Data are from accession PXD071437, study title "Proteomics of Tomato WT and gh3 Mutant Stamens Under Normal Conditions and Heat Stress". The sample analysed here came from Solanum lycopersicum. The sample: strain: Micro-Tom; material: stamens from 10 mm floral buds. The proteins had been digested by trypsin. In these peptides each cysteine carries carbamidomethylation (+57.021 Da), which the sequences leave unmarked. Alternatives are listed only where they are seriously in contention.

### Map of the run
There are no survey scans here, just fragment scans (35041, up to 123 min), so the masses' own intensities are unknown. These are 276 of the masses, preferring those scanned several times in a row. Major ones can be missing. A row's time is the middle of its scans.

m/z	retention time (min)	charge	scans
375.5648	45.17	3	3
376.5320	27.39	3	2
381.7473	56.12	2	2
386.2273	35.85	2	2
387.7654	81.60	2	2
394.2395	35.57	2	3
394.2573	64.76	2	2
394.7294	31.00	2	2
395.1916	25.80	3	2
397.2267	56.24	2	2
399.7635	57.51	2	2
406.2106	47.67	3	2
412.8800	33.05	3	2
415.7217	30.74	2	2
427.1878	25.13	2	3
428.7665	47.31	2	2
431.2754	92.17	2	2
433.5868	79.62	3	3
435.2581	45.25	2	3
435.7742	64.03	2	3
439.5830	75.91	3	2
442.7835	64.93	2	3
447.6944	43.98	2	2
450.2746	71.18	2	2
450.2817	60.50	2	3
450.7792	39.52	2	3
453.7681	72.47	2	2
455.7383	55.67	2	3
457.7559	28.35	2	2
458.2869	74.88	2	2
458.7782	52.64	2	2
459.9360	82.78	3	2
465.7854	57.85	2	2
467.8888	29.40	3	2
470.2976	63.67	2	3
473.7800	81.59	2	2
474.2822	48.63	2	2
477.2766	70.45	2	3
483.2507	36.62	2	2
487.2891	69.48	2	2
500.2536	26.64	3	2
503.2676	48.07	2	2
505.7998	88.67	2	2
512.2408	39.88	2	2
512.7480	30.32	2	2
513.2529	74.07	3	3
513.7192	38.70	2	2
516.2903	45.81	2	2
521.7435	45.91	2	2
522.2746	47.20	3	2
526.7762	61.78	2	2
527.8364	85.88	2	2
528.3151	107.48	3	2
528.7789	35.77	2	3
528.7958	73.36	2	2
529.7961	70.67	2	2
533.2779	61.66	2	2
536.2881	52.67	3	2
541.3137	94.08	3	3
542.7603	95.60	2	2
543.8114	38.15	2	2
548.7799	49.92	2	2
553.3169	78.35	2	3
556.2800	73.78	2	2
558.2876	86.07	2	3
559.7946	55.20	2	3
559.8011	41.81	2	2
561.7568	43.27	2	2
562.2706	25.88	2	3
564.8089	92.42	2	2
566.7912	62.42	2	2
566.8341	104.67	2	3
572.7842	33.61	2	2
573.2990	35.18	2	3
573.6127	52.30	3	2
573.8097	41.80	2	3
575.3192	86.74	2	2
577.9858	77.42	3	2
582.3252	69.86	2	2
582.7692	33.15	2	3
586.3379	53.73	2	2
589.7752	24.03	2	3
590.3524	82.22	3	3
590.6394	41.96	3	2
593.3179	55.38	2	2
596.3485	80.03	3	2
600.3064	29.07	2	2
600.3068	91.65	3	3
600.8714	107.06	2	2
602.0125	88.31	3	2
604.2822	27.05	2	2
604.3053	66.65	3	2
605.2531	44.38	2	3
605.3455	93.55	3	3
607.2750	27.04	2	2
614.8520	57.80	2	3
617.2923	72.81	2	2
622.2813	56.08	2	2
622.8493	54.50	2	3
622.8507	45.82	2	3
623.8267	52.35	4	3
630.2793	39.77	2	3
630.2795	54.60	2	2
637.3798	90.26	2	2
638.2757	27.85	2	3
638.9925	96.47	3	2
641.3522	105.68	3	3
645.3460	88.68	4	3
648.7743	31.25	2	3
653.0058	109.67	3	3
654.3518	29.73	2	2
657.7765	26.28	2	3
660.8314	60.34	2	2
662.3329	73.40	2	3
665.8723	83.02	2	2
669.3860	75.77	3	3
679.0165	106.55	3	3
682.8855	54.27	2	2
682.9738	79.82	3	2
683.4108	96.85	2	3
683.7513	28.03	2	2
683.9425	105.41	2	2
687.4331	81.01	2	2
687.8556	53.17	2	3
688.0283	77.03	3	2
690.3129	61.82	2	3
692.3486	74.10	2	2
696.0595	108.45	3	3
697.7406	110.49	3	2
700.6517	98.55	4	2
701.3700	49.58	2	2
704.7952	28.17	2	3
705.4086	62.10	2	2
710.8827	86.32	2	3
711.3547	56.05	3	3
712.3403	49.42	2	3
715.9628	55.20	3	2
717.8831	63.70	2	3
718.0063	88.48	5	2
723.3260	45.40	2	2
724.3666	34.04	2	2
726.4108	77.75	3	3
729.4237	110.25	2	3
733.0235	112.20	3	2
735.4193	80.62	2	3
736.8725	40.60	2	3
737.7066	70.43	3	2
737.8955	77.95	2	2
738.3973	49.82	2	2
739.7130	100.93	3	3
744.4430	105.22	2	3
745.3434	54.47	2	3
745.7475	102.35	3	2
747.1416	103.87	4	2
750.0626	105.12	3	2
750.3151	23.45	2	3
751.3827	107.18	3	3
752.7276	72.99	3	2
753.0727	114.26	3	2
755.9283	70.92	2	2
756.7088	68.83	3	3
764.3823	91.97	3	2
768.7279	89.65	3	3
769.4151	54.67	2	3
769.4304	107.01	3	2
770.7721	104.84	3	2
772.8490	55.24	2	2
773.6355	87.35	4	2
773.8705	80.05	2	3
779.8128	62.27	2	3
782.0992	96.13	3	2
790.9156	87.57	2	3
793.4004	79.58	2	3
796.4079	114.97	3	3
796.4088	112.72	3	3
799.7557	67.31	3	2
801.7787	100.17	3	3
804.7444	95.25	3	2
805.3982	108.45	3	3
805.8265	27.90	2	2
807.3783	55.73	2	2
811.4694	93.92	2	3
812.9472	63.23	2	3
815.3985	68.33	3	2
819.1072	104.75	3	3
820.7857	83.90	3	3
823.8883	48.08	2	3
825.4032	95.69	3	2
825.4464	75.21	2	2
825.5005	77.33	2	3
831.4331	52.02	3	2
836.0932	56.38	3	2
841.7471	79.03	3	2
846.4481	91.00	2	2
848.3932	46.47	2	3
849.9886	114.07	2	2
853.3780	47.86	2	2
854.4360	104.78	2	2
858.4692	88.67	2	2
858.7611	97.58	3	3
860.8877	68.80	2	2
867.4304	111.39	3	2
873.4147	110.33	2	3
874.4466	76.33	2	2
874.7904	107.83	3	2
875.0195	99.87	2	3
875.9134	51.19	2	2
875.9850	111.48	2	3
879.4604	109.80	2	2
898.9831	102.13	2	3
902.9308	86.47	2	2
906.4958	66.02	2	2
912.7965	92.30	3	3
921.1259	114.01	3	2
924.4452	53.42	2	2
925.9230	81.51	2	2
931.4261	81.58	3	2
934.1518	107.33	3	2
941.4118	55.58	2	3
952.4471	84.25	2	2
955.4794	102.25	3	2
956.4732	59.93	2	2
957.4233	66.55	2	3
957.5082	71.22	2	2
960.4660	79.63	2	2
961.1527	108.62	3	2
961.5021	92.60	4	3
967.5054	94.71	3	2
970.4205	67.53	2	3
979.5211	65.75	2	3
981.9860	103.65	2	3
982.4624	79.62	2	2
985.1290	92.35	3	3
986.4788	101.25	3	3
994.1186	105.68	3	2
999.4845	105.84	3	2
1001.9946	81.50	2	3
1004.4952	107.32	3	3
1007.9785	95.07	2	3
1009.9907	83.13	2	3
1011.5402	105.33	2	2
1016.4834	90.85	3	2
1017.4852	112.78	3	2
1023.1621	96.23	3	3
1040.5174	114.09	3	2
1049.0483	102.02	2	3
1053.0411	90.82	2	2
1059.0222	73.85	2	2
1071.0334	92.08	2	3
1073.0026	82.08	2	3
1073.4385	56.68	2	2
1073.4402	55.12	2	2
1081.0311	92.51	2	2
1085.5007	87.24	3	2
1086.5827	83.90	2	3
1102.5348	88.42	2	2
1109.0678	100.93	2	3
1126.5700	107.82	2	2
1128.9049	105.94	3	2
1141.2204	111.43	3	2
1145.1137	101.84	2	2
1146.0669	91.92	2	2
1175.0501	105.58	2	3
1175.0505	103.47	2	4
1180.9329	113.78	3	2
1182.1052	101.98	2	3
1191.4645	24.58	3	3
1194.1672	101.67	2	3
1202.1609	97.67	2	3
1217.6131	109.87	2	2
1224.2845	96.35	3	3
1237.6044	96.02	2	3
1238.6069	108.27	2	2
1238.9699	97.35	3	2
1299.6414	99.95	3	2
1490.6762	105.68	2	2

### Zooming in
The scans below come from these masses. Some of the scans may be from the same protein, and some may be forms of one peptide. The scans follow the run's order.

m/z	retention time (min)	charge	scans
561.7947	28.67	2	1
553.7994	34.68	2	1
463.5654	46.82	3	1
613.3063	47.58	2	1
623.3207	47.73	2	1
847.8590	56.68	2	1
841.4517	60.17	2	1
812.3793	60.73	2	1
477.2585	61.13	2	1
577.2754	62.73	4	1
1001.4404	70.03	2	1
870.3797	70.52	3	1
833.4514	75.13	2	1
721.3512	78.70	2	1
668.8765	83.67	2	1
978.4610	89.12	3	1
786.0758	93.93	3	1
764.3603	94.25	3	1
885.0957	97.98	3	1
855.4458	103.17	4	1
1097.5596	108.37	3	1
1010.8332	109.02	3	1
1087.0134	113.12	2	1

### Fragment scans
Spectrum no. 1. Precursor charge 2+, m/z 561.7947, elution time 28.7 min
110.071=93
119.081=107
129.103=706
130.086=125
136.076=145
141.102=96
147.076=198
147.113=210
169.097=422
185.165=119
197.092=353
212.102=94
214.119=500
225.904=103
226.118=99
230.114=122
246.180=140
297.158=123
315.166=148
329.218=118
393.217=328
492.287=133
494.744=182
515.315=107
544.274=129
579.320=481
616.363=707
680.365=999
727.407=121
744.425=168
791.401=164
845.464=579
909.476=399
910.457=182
Annotated peaks:
680.365,y6
129.103,y1-H2O
214.119,b2
579.320,y5
909.476,y8
197.092,b2-NH3
393.217,y3
147.113,y1
744.425,y7-CH4SO
791.401,y7-NH3
315.166,b3
246.180,y2
492.287,y4
544.274,b5
130.086,y1-NH3
297.158,b3-H2O
230.114,TQ internal
329.218,y3-CH4SO
212.102,TQ-H2O internal
First choice: VNTQTSVM(ox)VK
Confidence: 0.99
Source protein: Beta-galactosidase (LOC101260450, A0A3Q7I5X6)

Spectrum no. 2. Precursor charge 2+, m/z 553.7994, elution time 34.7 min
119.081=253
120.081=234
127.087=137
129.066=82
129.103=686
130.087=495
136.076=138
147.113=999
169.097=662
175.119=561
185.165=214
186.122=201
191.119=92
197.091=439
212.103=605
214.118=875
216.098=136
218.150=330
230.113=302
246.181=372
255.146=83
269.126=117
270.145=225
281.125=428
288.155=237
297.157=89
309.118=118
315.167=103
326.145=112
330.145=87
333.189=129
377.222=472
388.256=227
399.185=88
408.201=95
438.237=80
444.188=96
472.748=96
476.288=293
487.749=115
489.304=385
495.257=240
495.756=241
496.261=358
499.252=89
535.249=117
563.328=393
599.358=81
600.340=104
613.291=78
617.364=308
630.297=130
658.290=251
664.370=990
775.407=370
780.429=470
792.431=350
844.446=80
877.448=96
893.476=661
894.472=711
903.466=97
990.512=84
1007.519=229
Compared with scan 1, this peptide measures about 15.99 Da lighter. The peaks in common include scan 1's b2, b3, y1 and y2. Moved by the same mass: scan 1's y3 to 377.222, y4 to 476.288, y5 to 563.328, y6 to 664.370, y8 to 893.476.
Annotated peaks:
147.113,y1
664.370,y6
214.118,b2
129.103,y1-H2O
893.476,y8
130.087,y1-NH3
377.222,y3
197.091,b2-NH3
563.328,y5
246.181,y2
775.407,y7-NH3
792.431,y7
230.113,TQ internal
476.288,y4
495.756,y9-H2O++ iso1
495.257,y9-H2O++
288.155,TSV internal
1007.519,y9
270.145,TSV-H2O internal
186.122,a2
216.098,NT internal
315.167,b3
297.157,b3-H2O
438.237,y8-H2O++
613.291,b6-H2O
First choice: VNTQTSVMVK
Confidence: 0.99
Source protein: Beta-galactosidase (LOC101260450, A0A3Q7I5X6)
Likely interfering peptide: GGPNYQTGLAK [z=2] - b3 212.103, y2 218.150, b4 326.145, y4 388.256, y5 489.304, y6 617.364, y7 780.429, y8 894.472

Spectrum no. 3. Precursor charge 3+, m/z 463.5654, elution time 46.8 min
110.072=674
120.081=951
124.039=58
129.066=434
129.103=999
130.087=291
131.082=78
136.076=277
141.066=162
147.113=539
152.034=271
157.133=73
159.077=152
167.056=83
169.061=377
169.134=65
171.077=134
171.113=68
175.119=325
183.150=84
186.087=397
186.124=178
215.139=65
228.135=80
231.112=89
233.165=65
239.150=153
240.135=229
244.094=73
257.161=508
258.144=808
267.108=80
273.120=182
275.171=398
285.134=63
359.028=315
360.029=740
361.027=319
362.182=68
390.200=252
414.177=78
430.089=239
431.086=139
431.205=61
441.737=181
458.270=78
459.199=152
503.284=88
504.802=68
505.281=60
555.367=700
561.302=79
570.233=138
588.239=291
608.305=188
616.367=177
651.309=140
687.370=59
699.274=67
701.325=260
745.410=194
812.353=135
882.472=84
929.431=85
Annotated peaks:
129.103,y1-H2O
120.081,imm(F)
258.144,y2-NH3
110.072,imm(H)
147.113,y1
257.161,y2-H2O
275.171,y2
186.087,b2
169.061,b2-NH3
130.087,y1-NH3
390.200,y3
745.410,y6
273.120,b3
441.737,y7++
616.367,y5
459.199,SSFH internal
503.284,y4
882.472,y7
414.177,FHE internal
First choice: GQSSFHELIDQK
Confidence: 0.99
Source protein: Beta-galactosidase (LOC101260450, A0A3Q7I5X6)

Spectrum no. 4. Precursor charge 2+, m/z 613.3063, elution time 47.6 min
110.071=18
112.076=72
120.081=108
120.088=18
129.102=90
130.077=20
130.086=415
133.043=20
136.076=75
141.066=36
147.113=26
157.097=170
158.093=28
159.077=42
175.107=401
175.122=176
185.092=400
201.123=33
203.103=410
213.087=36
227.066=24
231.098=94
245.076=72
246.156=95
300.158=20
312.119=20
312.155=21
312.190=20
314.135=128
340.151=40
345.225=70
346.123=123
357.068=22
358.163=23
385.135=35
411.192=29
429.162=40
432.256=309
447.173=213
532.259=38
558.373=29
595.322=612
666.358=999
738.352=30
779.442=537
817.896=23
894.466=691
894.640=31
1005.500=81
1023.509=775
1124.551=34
Annotated peaks:
666.358,y6
1023.509,y9
894.466,y8
595.322,y5
779.442,y7
203.103,b2
175.107,a2
185.092,b2-H2O
432.256,y4
447.173,b4
175.122,y1
314.135,b3-H2O
346.123,TED internal
246.156,y2
231.098,TE internal
1005.500,y9-H2O
136.076,imm(Y)
245.076,ED internal
345.225,y3
340.151,EDL-H2O internal
429.162,b4-H2O
213.087,TE-H2O internal
1124.551,y10
158.093,y1-NH3
227.066,ED-H2O internal
358.163,EDL internal
First choice: TTEDLAYSVAR
Confidence: 0.99
Source protein: Beta-galactosidase (LOC101260450, A0A3Q7I5X6)

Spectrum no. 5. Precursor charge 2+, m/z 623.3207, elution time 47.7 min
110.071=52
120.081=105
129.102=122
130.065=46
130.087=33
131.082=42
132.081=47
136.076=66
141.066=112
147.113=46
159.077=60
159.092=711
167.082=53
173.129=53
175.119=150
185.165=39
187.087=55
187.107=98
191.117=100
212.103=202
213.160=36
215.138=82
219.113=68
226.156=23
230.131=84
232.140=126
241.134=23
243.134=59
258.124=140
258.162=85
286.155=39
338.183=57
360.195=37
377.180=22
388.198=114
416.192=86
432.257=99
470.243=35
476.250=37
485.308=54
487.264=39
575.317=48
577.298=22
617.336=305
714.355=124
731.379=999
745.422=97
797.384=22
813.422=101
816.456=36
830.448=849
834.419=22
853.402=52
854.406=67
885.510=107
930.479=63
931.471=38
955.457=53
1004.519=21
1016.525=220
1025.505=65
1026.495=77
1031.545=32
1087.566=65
Annotated peaks:
731.379,y7
830.448,y8
159.092,imm(W)
617.336,y6
1016.525,y9
212.103,b3-H2O
175.119,y1
258.124,AW internal
232.140,y2
714.355,y7-NH3
388.198,a4
141.066,b2-H2O
813.422,y8-NH3
432.257,y4
416.192,b4
258.162,WV-CO internal
230.131,AW-CO internal
1087.566,y10
159.077,b2
131.082,a2
286.155,WV internal
First choice: GTAWVNGQSIGR
Confidence: 0.99
Source protein: Beta-galactosidase (LOC101260450, A0A3Q7I5X6)

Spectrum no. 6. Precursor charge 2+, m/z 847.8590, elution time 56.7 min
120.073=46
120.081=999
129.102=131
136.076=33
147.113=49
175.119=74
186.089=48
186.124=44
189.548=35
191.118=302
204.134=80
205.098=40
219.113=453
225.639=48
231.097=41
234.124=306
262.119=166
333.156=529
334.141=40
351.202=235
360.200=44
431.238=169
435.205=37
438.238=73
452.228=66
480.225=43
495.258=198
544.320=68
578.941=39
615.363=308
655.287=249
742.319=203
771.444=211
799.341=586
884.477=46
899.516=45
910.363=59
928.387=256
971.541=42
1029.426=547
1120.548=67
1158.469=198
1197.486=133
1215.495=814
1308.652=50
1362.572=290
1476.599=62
Annotated peaks:
120.081,imm(F)
1215.495,y12
799.341,y8
1029.426,y10
333.156,b3
219.113,b2
234.124,NF-CO internal
191.118,a2
1362.572,y13
928.387,y9
655.287,y6
351.202,y3
742.319,y7
1158.469,y11
495.258,y5
262.119,NF internal
1197.486,y12-H2O
129.102,y1-H2O
204.134,y2
438.238,y4
452.228,a4
1476.599,y14
910.363,y9-H2O
147.113,y1
186.089,AN internal
186.124,y2-H2O
480.225,b4
231.097,ET internal
205.098,FG internal
334.141,FGE internal
First choice: FANFGETEGSCGSFGK
Confidence: 0.99
Source protein: Beta-galactosidase (LOC101260450, A0A3Q7I5X6)

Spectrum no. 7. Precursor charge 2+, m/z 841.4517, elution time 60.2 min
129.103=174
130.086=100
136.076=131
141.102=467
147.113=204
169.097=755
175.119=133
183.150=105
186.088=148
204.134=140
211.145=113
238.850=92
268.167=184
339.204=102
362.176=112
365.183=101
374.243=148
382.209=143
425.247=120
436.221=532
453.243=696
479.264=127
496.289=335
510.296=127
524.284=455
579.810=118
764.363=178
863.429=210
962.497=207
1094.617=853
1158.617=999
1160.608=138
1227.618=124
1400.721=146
Annotated peaks:
1158.617,y11
1094.617,y11-CH4SO
169.097,b2
453.243,b5
436.221,b5-NH3
141.102,a2
524.284,b6
496.289,a6
863.429,y8
962.497,y9
147.113,y1
268.167,PLG internal
764.363,y7
129.103,y1-H2O
186.088,NA internal
374.243,y4
1400.721,y14
382.209,PLGN internal
204.134,y2
425.247,a5
579.810,y11++
211.145,PL internal
183.150,PL-CO internal
339.204,b4
130.086,y1-NH3
First choice: APLGNAPVVVDM(ox)QGLGK
Confidence: 0.99
Source protein: Beta-galactosidase (LOC101260450, A0A3Q7I5X6)

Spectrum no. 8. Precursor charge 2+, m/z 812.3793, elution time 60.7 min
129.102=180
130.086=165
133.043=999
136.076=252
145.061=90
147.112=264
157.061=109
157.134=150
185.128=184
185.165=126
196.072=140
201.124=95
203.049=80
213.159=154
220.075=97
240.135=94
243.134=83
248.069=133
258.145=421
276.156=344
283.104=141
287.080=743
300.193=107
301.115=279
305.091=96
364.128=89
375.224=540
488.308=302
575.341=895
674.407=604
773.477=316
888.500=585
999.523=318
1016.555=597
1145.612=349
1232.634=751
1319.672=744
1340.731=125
Annotated peaks:
133.043,imm(C(cam))
575.341,y5
1232.634,y11
1319.672,y12
287.080,b3-H2O
674.407,y6
1016.555,y9
888.500,y8
375.224,y3
258.145,y2-H2O
1145.612,y10
276.156,y2
999.523,y9-NH3
773.477,y7
488.308,y4
147.112,y1
129.102,y1-H2O
130.086,y1-NH3
213.159,LV internal
248.069,SC internal
185.165,LV-CO internal
300.193,VSL internal
220.075,SC-CO internal
305.091,b3
201.124,SL internal
145.061,b2
First choice: GSCSSEQDVVSLVEK
Confidence: 0.99
Source protein: Beta-galactosidase (LOC101260450, A0A3Q7I5X6)

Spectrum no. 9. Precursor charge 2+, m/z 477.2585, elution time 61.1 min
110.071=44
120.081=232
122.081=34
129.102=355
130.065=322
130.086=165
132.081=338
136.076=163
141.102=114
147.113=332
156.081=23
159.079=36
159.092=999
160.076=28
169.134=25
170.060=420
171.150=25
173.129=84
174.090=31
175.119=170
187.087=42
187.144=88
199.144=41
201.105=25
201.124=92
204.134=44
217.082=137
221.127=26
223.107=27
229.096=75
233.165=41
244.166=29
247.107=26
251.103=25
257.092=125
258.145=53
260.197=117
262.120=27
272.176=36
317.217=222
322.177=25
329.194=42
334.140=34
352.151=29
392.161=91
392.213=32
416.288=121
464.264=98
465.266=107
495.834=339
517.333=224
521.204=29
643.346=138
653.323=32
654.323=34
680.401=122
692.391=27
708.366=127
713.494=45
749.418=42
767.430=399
Annotated peaks:
159.092,imm(W)
767.430,y7
129.102,y1-H2O
147.113,y1
517.333,y5
317.217,y3
130.086,y1-NH3
136.076,imm(Y)
680.401,y6
416.288,y4
260.197,y2
258.145,TVG internal
749.418,y7-H2O
334.140,SYT-H2O internal
352.151,SYT internal
First choice: WSYTVGLK
Confidence: 0.99
Source protein: Beta-galactosidase (LOC101260450, A0A3Q7I5X6)

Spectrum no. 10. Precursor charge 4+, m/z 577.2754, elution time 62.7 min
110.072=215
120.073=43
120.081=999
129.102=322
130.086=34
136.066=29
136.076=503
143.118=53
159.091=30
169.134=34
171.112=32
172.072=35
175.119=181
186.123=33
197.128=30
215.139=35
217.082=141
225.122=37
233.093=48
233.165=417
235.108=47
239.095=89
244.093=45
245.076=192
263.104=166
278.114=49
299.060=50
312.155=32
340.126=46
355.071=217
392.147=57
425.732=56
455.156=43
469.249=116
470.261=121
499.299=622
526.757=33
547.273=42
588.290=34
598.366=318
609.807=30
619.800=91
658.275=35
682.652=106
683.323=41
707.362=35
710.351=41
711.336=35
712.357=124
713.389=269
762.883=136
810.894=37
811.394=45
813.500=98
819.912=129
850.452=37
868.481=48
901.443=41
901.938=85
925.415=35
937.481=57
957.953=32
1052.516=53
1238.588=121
Annotated peaks:
120.081,imm(F)
499.299,y4
136.076,imm(Y)
233.165,a2
598.366,y5
713.389,y6
110.072,imm(H)
245.076,DE internal
175.119,y1
263.104,FD internal
217.082,DE-CO internal
762.883,y13++
819.912,y14++
712.357,y12++
1238.588,y10
469.249,y8++
682.652,y17+++
619.800,y10++
901.938,y15++ iso1
392.147,FDE internal
937.481,y8
425.732,y7++
1052.516,y9
278.114,YN internal
235.108,FD-CO internal
340.126,DSH internal
811.394,y14-NH3++
455.156,DSHD internal
901.443,y15++
850.452,y7
810.894,y14-H2O++
711.336,b18+++
169.134,VP-CO internal
186.123,GK internal
526.757,y9++
312.155,DVP internal
197.128,VP internal
159.091,imm(W)
First choice: LFDEYNTGKWDSHDVPINR
Confidence: 0.99
Source protein: Beta-galactosidase (LOC101260450, A0A3Q7I5X6)

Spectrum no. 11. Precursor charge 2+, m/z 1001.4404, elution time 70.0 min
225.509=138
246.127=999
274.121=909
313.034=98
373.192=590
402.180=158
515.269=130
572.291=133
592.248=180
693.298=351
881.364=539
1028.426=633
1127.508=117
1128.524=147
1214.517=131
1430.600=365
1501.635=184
Annotated peaks:
246.127,a2
274.121,b2
1028.426,y9
373.192,b3
881.364,y8
1430.600,y13
693.298,y6
1501.635,y14
592.248,y5
572.291,b5
1214.517,y11
1127.508,y10
First choice: CLVQASESVFGMTNCGNK
Confidence: 0.99
Source protein: Beta-galactosidase (LOC101260450, A0A3Q7I5X6)

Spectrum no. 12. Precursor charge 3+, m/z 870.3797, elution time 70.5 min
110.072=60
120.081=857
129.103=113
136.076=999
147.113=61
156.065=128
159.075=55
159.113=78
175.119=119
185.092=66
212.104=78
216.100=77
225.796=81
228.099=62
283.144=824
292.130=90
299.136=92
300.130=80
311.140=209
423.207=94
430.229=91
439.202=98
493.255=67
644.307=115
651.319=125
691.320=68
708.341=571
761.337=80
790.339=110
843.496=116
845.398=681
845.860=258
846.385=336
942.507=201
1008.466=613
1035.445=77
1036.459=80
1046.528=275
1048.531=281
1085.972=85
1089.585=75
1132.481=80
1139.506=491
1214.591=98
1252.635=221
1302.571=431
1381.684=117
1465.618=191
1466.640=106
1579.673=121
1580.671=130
Annotated peaks:
136.076,imm(Y)
120.081,imm(F)
283.144,a2
845.398,y8
1008.466,y9
708.341,y7
1139.506,y10
1302.571,y11
845.860,y14-NH3++
311.140,b2
1465.618,y12
1580.671,y13 iso1
651.319,y6
1579.673,y13
175.119,y1
790.339,y13++
439.202,b3
423.207,y8++
292.130,YQ internal
1085.972,y19++
216.100,TN internal
1035.445,y18++
691.320,y7-NH3
493.255,y4
110.072,imm(H)
159.075,TG internal
First choice: FYQTGGTFQNYYMYHGGTNFGR
Confidence: 0.99
Source protein: Beta-galactosidase (LOC101260450, A0A3Q7I5X6)

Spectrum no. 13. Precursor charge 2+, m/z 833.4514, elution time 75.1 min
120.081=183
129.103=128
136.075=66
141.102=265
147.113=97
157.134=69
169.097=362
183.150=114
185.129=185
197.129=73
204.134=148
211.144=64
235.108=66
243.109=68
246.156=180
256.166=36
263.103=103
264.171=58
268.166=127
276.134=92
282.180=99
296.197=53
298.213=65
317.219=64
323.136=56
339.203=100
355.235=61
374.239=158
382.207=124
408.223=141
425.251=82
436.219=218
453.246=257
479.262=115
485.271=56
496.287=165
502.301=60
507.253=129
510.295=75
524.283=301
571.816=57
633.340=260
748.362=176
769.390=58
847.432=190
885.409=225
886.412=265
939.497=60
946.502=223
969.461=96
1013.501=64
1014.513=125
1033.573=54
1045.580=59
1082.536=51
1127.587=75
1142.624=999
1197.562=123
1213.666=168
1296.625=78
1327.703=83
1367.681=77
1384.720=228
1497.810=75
Against scan 7, the neutral mass is about 16.00 Da lighter. The peaks in common include scan 7's b2, b4, b5, b6, y1, y2 and y4. Shifted by that mass, divided by the ion's charge: scan 7's y7 to 748.362, y8 to 847.432, y9 to 946.502, y11 to 1142.624, y11++ to 571.816.
Annotated peaks:
1142.624,y11
169.097,b2
524.283,b6
141.102,a2
633.340,y6
453.246,b5
1384.720,y14
946.502,y9
436.219,b5-NH3
847.432,y8
748.362,y7
1213.666,y12
496.287,a6
374.239,y4
204.134,y2
507.253,b6-NH3
129.103,y1-H2O
268.166,PLG internal
382.207,PLGN internal
183.150,PL-CO internal
339.203,b4
282.180,b3
147.113,y1
1327.703,y13
425.251,a5
1497.810,y15
510.295,PVVVD internal
197.129,PV internal
243.109,GNA internal
298.213,VVV internal
317.219,y3
211.144,PL internal
502.301,y5
1045.580,y10
264.171,b3-H2O
571.816,y11++
485.271,y5-NH3
1033.573,b11
296.197,PVV internal
First choice: APLGNAPVVVDMQGLGK
Confidence: 0.99
Source protein: Beta-galactosidase (LOC101260450, A0A3Q7I5X6)

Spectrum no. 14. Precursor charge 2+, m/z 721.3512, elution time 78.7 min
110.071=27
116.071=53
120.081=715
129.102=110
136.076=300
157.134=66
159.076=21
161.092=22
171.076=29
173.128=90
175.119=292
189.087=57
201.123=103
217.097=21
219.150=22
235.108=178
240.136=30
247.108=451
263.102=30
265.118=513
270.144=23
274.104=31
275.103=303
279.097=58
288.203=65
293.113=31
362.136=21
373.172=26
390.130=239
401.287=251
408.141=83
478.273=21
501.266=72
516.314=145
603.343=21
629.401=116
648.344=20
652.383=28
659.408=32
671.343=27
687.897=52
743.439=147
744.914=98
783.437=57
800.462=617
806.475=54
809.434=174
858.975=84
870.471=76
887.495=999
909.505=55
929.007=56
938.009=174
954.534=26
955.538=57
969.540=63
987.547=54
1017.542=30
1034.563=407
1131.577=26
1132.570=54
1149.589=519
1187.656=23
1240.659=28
Annotated peaks:
887.495,y8
120.081,imm(F)
800.462,y7
1149.589,y10
265.118,a2
1034.563,y9
275.103,b2-H2O
136.076,imm(Y)
175.119,y1
401.287,y3
390.130,b3-H2O
235.108,FS internal
743.439,y6
516.314,y4
629.401,y5
408.141,b3
870.471,y8-NH3
288.203,y2
279.097,YD internal
783.437,y7-NH3
1132.570,y10-NH3
293.113,b2
263.102,DF internal
1017.542,y9-NH3
1131.577,y10-H2O
217.097,FS-H2O internal
First choice: EYDFSGNLDLIR
Confidence: 0.99
Source protein: Beta-galactosidase (LOC101260450, A0A3Q7I5X6)

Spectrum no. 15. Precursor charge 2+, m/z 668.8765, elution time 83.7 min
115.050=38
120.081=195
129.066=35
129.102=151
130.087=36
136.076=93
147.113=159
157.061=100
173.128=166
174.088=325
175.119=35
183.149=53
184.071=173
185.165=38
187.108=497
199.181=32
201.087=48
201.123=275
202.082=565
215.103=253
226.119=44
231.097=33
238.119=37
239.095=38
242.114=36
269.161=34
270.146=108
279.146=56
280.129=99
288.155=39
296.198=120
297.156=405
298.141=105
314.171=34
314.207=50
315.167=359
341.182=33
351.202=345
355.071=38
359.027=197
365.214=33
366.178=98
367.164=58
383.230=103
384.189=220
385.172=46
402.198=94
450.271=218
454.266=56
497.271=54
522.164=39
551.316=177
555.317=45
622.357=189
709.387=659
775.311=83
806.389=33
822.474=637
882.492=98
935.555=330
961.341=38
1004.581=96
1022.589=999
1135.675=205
Annotated peaks:
1022.589,y10
709.387,y7
822.474,y8
202.082,b2
297.156,b3-H2O
315.167,b3
351.202,y3
935.555,y9
174.088,a2
201.123,SI internal
384.189,b4-H2O
450.271,y4
1135.675,y11
120.081,imm(F)
622.357,y6
551.316,y5
184.071,b2-H2O
173.128,SI-CO internal
147.113,y1
129.102,y1-H2O
296.198,ISL-H2O internal
270.146,SIS-H2O internal
298.141,b3-NH3
1004.581,y10-H2O
402.198,b4
497.271,b5-H2O
314.207,ISL internal
385.172,b4-NH3
288.155,SIS internal
130.087,y1-NH3
First choice: NSISLLSATVGFK
Confidence: 0.99
Source protein: Beta-galactosidase (LOC101260450, A0A3Q7I5X6)

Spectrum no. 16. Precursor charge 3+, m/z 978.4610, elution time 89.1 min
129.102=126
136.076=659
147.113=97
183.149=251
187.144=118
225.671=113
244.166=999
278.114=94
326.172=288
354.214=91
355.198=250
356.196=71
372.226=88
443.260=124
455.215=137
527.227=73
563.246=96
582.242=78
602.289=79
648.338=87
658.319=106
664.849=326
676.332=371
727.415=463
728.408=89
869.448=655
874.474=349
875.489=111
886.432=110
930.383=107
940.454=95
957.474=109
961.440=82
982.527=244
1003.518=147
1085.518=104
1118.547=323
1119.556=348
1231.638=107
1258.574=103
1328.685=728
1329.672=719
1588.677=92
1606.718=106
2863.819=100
Annotated peaks:
244.166,y2
1328.685,y12
136.076,imm(Y)
727.415,y7
676.332,b7
874.474,y8
1119.556,y10 iso1
664.849,y12++
1118.547,y10
326.172,PLD internal
355.198,y3-NH3
1003.518,y9
455.215,PLDE internal
129.102,y1-H2O
443.260,y4
1231.638,y11
658.319,b7-H2O
147.113,y1
563.246,b6
278.114,YN internal
1588.677,b15-NH3
354.214,y3-H2O
372.226,y3
648.338,a7
356.196,GNLA internal
First choice: TSGGPYITTTYDYNAPLDEFGNLAQPK
Confidence: 0.90
Source protein: Beta-galactosidase (LOC101260450, A0A3Q7I5X6)

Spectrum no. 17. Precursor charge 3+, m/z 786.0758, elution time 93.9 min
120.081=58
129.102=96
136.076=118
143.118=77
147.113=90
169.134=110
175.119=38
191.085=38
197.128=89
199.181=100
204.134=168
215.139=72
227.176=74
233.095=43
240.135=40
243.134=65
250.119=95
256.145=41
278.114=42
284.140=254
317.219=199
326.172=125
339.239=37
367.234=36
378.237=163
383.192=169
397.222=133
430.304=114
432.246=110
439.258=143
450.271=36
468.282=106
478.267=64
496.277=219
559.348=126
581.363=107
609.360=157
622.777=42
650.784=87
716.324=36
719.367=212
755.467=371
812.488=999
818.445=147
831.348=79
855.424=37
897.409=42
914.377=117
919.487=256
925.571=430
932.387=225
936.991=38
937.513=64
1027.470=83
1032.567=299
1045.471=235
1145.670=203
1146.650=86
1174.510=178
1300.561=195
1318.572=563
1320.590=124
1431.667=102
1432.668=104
Annotated peaks:
812.488,y8
1318.572,b12
925.571,y9
755.467,y7
1045.471,b9
932.387,b8
317.219,y3
1300.561,b12-H2O
1174.510,b10
383.192,GPVE internal
204.134,y2
378.237,y7++
609.360,PVEIIG internal
439.258,PVEI internal
559.348,y5
326.172,PVE internal
136.076,imm(Y)
914.377,b8-H2O
430.304,y4
169.134,PV-CO internal
1432.668,b13 iso1
1431.667,b13
199.181,IL-CO internal
129.102,y1-H2O
250.119,a2
147.113,y1
197.128,PV internal
650.784,b12-H2O++
1027.470,b9-H2O
831.348,b7
227.176,IL internal
215.139,TI internal
243.134,IE internal
120.081,imm(F)
278.114,b2
367.234,LGPV internal
716.324,b6
First choice: NYGPHFDTIESGILGPVEIIGK
Confidence: 0.99
Source protein: Beta-galactosidase (LOC101260450, A0A3Q7I5X6)
Likely interfering peptide: AAPWILTVGASTLDR [z=2] - y1 175.119, b3 240.135, y7 719.367, y9 919.487, y10 1032.567

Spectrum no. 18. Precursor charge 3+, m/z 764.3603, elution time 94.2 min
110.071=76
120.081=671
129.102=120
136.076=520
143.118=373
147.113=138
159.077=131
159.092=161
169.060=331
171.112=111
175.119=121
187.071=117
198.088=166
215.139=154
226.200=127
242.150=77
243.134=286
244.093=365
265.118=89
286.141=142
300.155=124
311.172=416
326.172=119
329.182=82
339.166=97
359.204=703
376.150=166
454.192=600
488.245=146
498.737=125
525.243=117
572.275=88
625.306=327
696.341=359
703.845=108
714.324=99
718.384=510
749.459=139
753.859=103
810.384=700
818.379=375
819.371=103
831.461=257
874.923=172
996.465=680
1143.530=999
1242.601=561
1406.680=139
Annotated peaks:
1143.530,y9
359.204,y3
810.384,y7
996.465,y8
120.081,imm(F)
454.192,b5-H2O
1242.601,y10
136.076,imm(Y)
818.379,y13++
143.118,GL-CO internal
244.093,b3
696.341,y6
169.060,b2-H2O
625.306,y5
243.134,IE internal
874.923,y14++
159.092,imm(W)
215.139,IE-CO internal
488.245,y4
286.141,GLD internal
159.077,a2
498.737,y8++
300.155,LDA internal
175.119,y1
187.071,b2
171.112,GL internal
753.859,y12++
339.166,b4-H2O
265.118,TY internal
572.275,y9++
110.071,imm(H)
First choice: EGGLDAIETYVFWNAHEPSR
Confidence: 0.99
Source protein: Beta-galactosidase (LOC101260450, A0A3Q7I5X6)

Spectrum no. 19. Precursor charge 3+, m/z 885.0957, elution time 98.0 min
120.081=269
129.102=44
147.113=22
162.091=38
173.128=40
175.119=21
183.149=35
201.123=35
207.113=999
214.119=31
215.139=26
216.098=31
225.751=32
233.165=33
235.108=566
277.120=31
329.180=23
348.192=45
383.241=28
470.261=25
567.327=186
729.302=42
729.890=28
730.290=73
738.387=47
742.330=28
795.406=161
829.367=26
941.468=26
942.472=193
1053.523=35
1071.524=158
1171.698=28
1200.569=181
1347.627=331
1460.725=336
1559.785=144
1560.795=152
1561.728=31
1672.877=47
Annotated peaks:
207.113,a2
235.108,b2
1460.725,y13
1347.627,y12
120.081,imm(F)
942.472,y9
567.327,y5
1200.569,y11
795.406,y8
1071.524,y10
1560.795,y14 iso1
1559.785,y14
738.387,y7
1672.877,y15
348.192,b3
129.102,y1-H2O
173.128,LS-CO internal
201.123,LS internal
1053.523,y10-H2O
277.120,FE internal
216.098,NT internal
383.241,y3
215.139,TL internal
329.180,NTL internal
147.113,y1
First choice: SFLSSDENTLVLFEEFGGNPSHVK
Confidence: 0.99
Source protein: Beta-galactosidase (LOC101260450, A0A3Q7I5X6)

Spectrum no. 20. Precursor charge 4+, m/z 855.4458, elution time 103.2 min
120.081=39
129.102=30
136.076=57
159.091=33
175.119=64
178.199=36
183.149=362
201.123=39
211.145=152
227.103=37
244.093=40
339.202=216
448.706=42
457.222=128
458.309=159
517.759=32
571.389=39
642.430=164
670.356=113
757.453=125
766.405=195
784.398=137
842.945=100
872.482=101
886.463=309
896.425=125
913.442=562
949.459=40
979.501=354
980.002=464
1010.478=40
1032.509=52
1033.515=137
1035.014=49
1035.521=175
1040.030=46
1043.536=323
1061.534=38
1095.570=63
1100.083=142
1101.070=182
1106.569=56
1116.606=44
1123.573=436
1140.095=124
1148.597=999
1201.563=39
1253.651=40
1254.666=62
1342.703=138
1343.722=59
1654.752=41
Annotated peaks:
1148.597,y19++
913.442,b8
980.002,y16++ iso1
1123.573,b10
183.149,PI-CO internal
979.501,y16++
1043.536,y17++
886.463,y15++
339.202,b3-NH3
642.430,y6
458.309,y4
211.145,PI internal
1100.083,y18++
1342.703,y12
784.398,b7
457.222,b8++
896.425,b8-NH3
757.453,y7
1140.095,y19-NH3++
670.356,b6
872.482,y8
842.945,y14++
175.119,y1
1035.014,y17-NH3++
1116.606,y10
448.706,b8-NH3++
1010.478,b9
1253.651,y21++
244.093,EN internal
571.389,y5
227.103,EP internal
159.091,imm(W)
First choice: KLNNAENEPIPLQWSWRPEMIDDAIILGR
Confidence: 0.99
Source protein: Beta-galactosidase (LOC101260450, A0A3Q7I5X6)

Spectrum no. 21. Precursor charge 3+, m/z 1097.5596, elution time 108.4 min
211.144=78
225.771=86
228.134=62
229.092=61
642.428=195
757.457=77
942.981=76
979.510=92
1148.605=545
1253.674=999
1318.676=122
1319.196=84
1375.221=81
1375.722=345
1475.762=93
Relative to scan 20, the neutral mass is about 128.10 Da lighter. Shared peaks include that scan's y6, y7, y16++, y19++ and y21++.
Annotated peaks:
1253.674,y21++
1148.605,y19++
642.428,y6
979.510,y16++
1375.221,y23++
211.144,PI internal
757.457,y7
228.134,b2
First choice: LNNAENEPIPLQWSWRPEMIDDAIILGR
Confidence: 0.90
Source protein: Beta-galactosidase (LOC101260450, A0A3Q7I5X6)

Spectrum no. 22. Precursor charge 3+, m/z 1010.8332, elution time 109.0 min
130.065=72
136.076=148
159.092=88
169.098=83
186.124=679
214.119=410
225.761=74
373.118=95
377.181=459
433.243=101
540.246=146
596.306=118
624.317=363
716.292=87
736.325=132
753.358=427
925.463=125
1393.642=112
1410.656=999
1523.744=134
Annotated peaks:
1410.656,y12
186.124,a2
377.181,b3
753.358,b6
214.119,b2
136.076,imm(Y)
540.246,b4
1523.744,y13
736.325,b6-NH3
925.463,y8
596.306,y5
1393.642,y12-NH3
433.243,y4
373.118,PDC internal
159.092,imm(W)
716.292,PDCITE internal
169.098,PA internal
First choice: NVYYNVPAWSVTILPDCITEVYNTAK
Confidence: 0.90
Source protein: Beta-galactosidase (LOC101260450, A0A3Q7I5X6)

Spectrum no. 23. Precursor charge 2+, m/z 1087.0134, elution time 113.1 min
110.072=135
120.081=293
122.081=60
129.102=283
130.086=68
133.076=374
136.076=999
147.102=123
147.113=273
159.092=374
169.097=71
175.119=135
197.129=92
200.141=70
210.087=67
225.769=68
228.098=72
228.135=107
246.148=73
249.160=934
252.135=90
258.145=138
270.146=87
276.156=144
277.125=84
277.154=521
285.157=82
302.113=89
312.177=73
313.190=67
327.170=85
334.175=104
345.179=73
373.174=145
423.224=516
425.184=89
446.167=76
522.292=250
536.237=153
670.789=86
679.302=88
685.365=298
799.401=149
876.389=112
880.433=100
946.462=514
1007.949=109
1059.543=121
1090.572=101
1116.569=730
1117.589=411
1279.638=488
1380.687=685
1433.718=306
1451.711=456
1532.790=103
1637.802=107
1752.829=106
Annotated peaks:
136.076,imm(Y)
249.160,a2
1116.569,y9
1380.687,y11
277.154,b2
423.224,y3
946.462,y7
1279.638,y10
1451.711,y12
159.092,imm(W)
1433.718,y12-H2O
685.365,y5
120.081,imm(F)
129.102,y1-H2O
147.113,y1
522.292,y4
536.237,b5
799.401,y6
373.174,LGSD internal
276.156,y2
258.145,y2-H2O
1059.543,y8
876.389,b8-H2O
1637.802,y13
1752.829,y14
334.175,b3
425.184,FNY internal
302.113,DW internal
446.167,GSDW internal
130.086,y1-NH3
First choice: YLGSDWATYGIFNYVFEK
Confidence: 0.99
Source protein: Beta-galactosidase (LOC101260450, A0A3Q7I5X6)

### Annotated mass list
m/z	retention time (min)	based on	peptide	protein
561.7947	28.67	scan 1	VNTQTSVM(ox)VK	Beta-galactosidase (A0A3Q7I5X6)
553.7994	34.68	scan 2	VNTQTSVMVK	Beta-galactosidase (A0A3Q7I5X6)
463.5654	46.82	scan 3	GQSSFHELIDQK	Beta-galactosidase (A0A3Q7I5X6)
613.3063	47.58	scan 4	TTEDLAYSVAR	Beta-galactosidase (A0A3Q7I5X6)
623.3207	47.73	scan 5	GTAWVNGQSIGR	Beta-galactosidase (A0A3Q7I5X6)
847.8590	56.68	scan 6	FANFGETEGSCGSFGK	Beta-galactosidase (A0A3Q7I5X6)
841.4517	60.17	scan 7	APLGNAPVVVDM(ox)QGLGK	Beta-galactosidase (A0A3Q7I5X6)
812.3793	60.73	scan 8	GSCSSEQDVVSLVEK	Beta-galactosidase (A0A3Q7I5X6)
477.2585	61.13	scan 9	WSYTVGLK	Beta-galactosidase (A0A3Q7I5X6)
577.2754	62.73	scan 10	LFDEYNTGKWDSHDVPINR	Beta-galactosidase (A0A3Q7I5X6)
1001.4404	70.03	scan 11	CLVQASESVFGMTNCGNK	Beta-galactosidase (A0A3Q7I5X6)
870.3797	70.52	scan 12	FYQTGGTFQNYYMYHGGTNFGR	Beta-galactosidase (A0A3Q7I5X6)
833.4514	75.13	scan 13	APLGNAPVVVDMQGLGK	Beta-galactosidase (A0A3Q7I5X6)
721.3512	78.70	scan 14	EYDFSGNLDLIR	Beta-galactosidase (A0A3Q7I5X6)
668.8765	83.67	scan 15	NSISLLSATVGFK	Beta-galactosidase (A0A3Q7I5X6)
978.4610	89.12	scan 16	TSGGPYITTTYDYNAPLDEFGNLAQPK	Beta-galactosidase (A0A3Q7I5X6)
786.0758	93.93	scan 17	NYGPHFDTIESGILGPVEIIGK	Beta-galactosidase (A0A3Q7I5X6)
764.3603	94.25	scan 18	EGGLDAIETYVFWNAHEPSR	Beta-galactosidase (A0A3Q7I5X6)
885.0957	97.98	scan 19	SFLSSDENTLVLFEEFGGNPSHVK	Beta-galactosidase (A0A3Q7I5X6)
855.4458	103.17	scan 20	KLNNAENEPIPLQWSWRPEMIDDAIILGR	Beta-galactosidase (A0A3Q7I5X6)
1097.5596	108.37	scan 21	LNNAENEPIPLQWSWRPEMIDDAIILGR	Beta-galactosidase (A0A3Q7I5X6)
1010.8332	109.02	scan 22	NVYYNVPAWSVTILPDCITEVYNTAK	Beta-galactosidase (A0A3Q7I5X6)
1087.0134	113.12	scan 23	YLGSDWATYGIFNYVFEK	Beta-galactosidase (A0A3Q7I5X6)

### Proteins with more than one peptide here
- Scans 1, 2, 3, 4, 5, 6, 7, 8, 9, 10, 11, 12, 13, 14, 15, 16, 17, 18, 19, 20, 21, 22 and 23: 21 peptides of Beta-galactosidase (LOC101260450, A0A3Q7I5X6). These scans cover residues 62-81, 83-94, 264-323, 385-461, 508-525, 534-568, 583-590, 596-614, 625-653, 697-720, 753-783 and 791-808 of its 818 residues.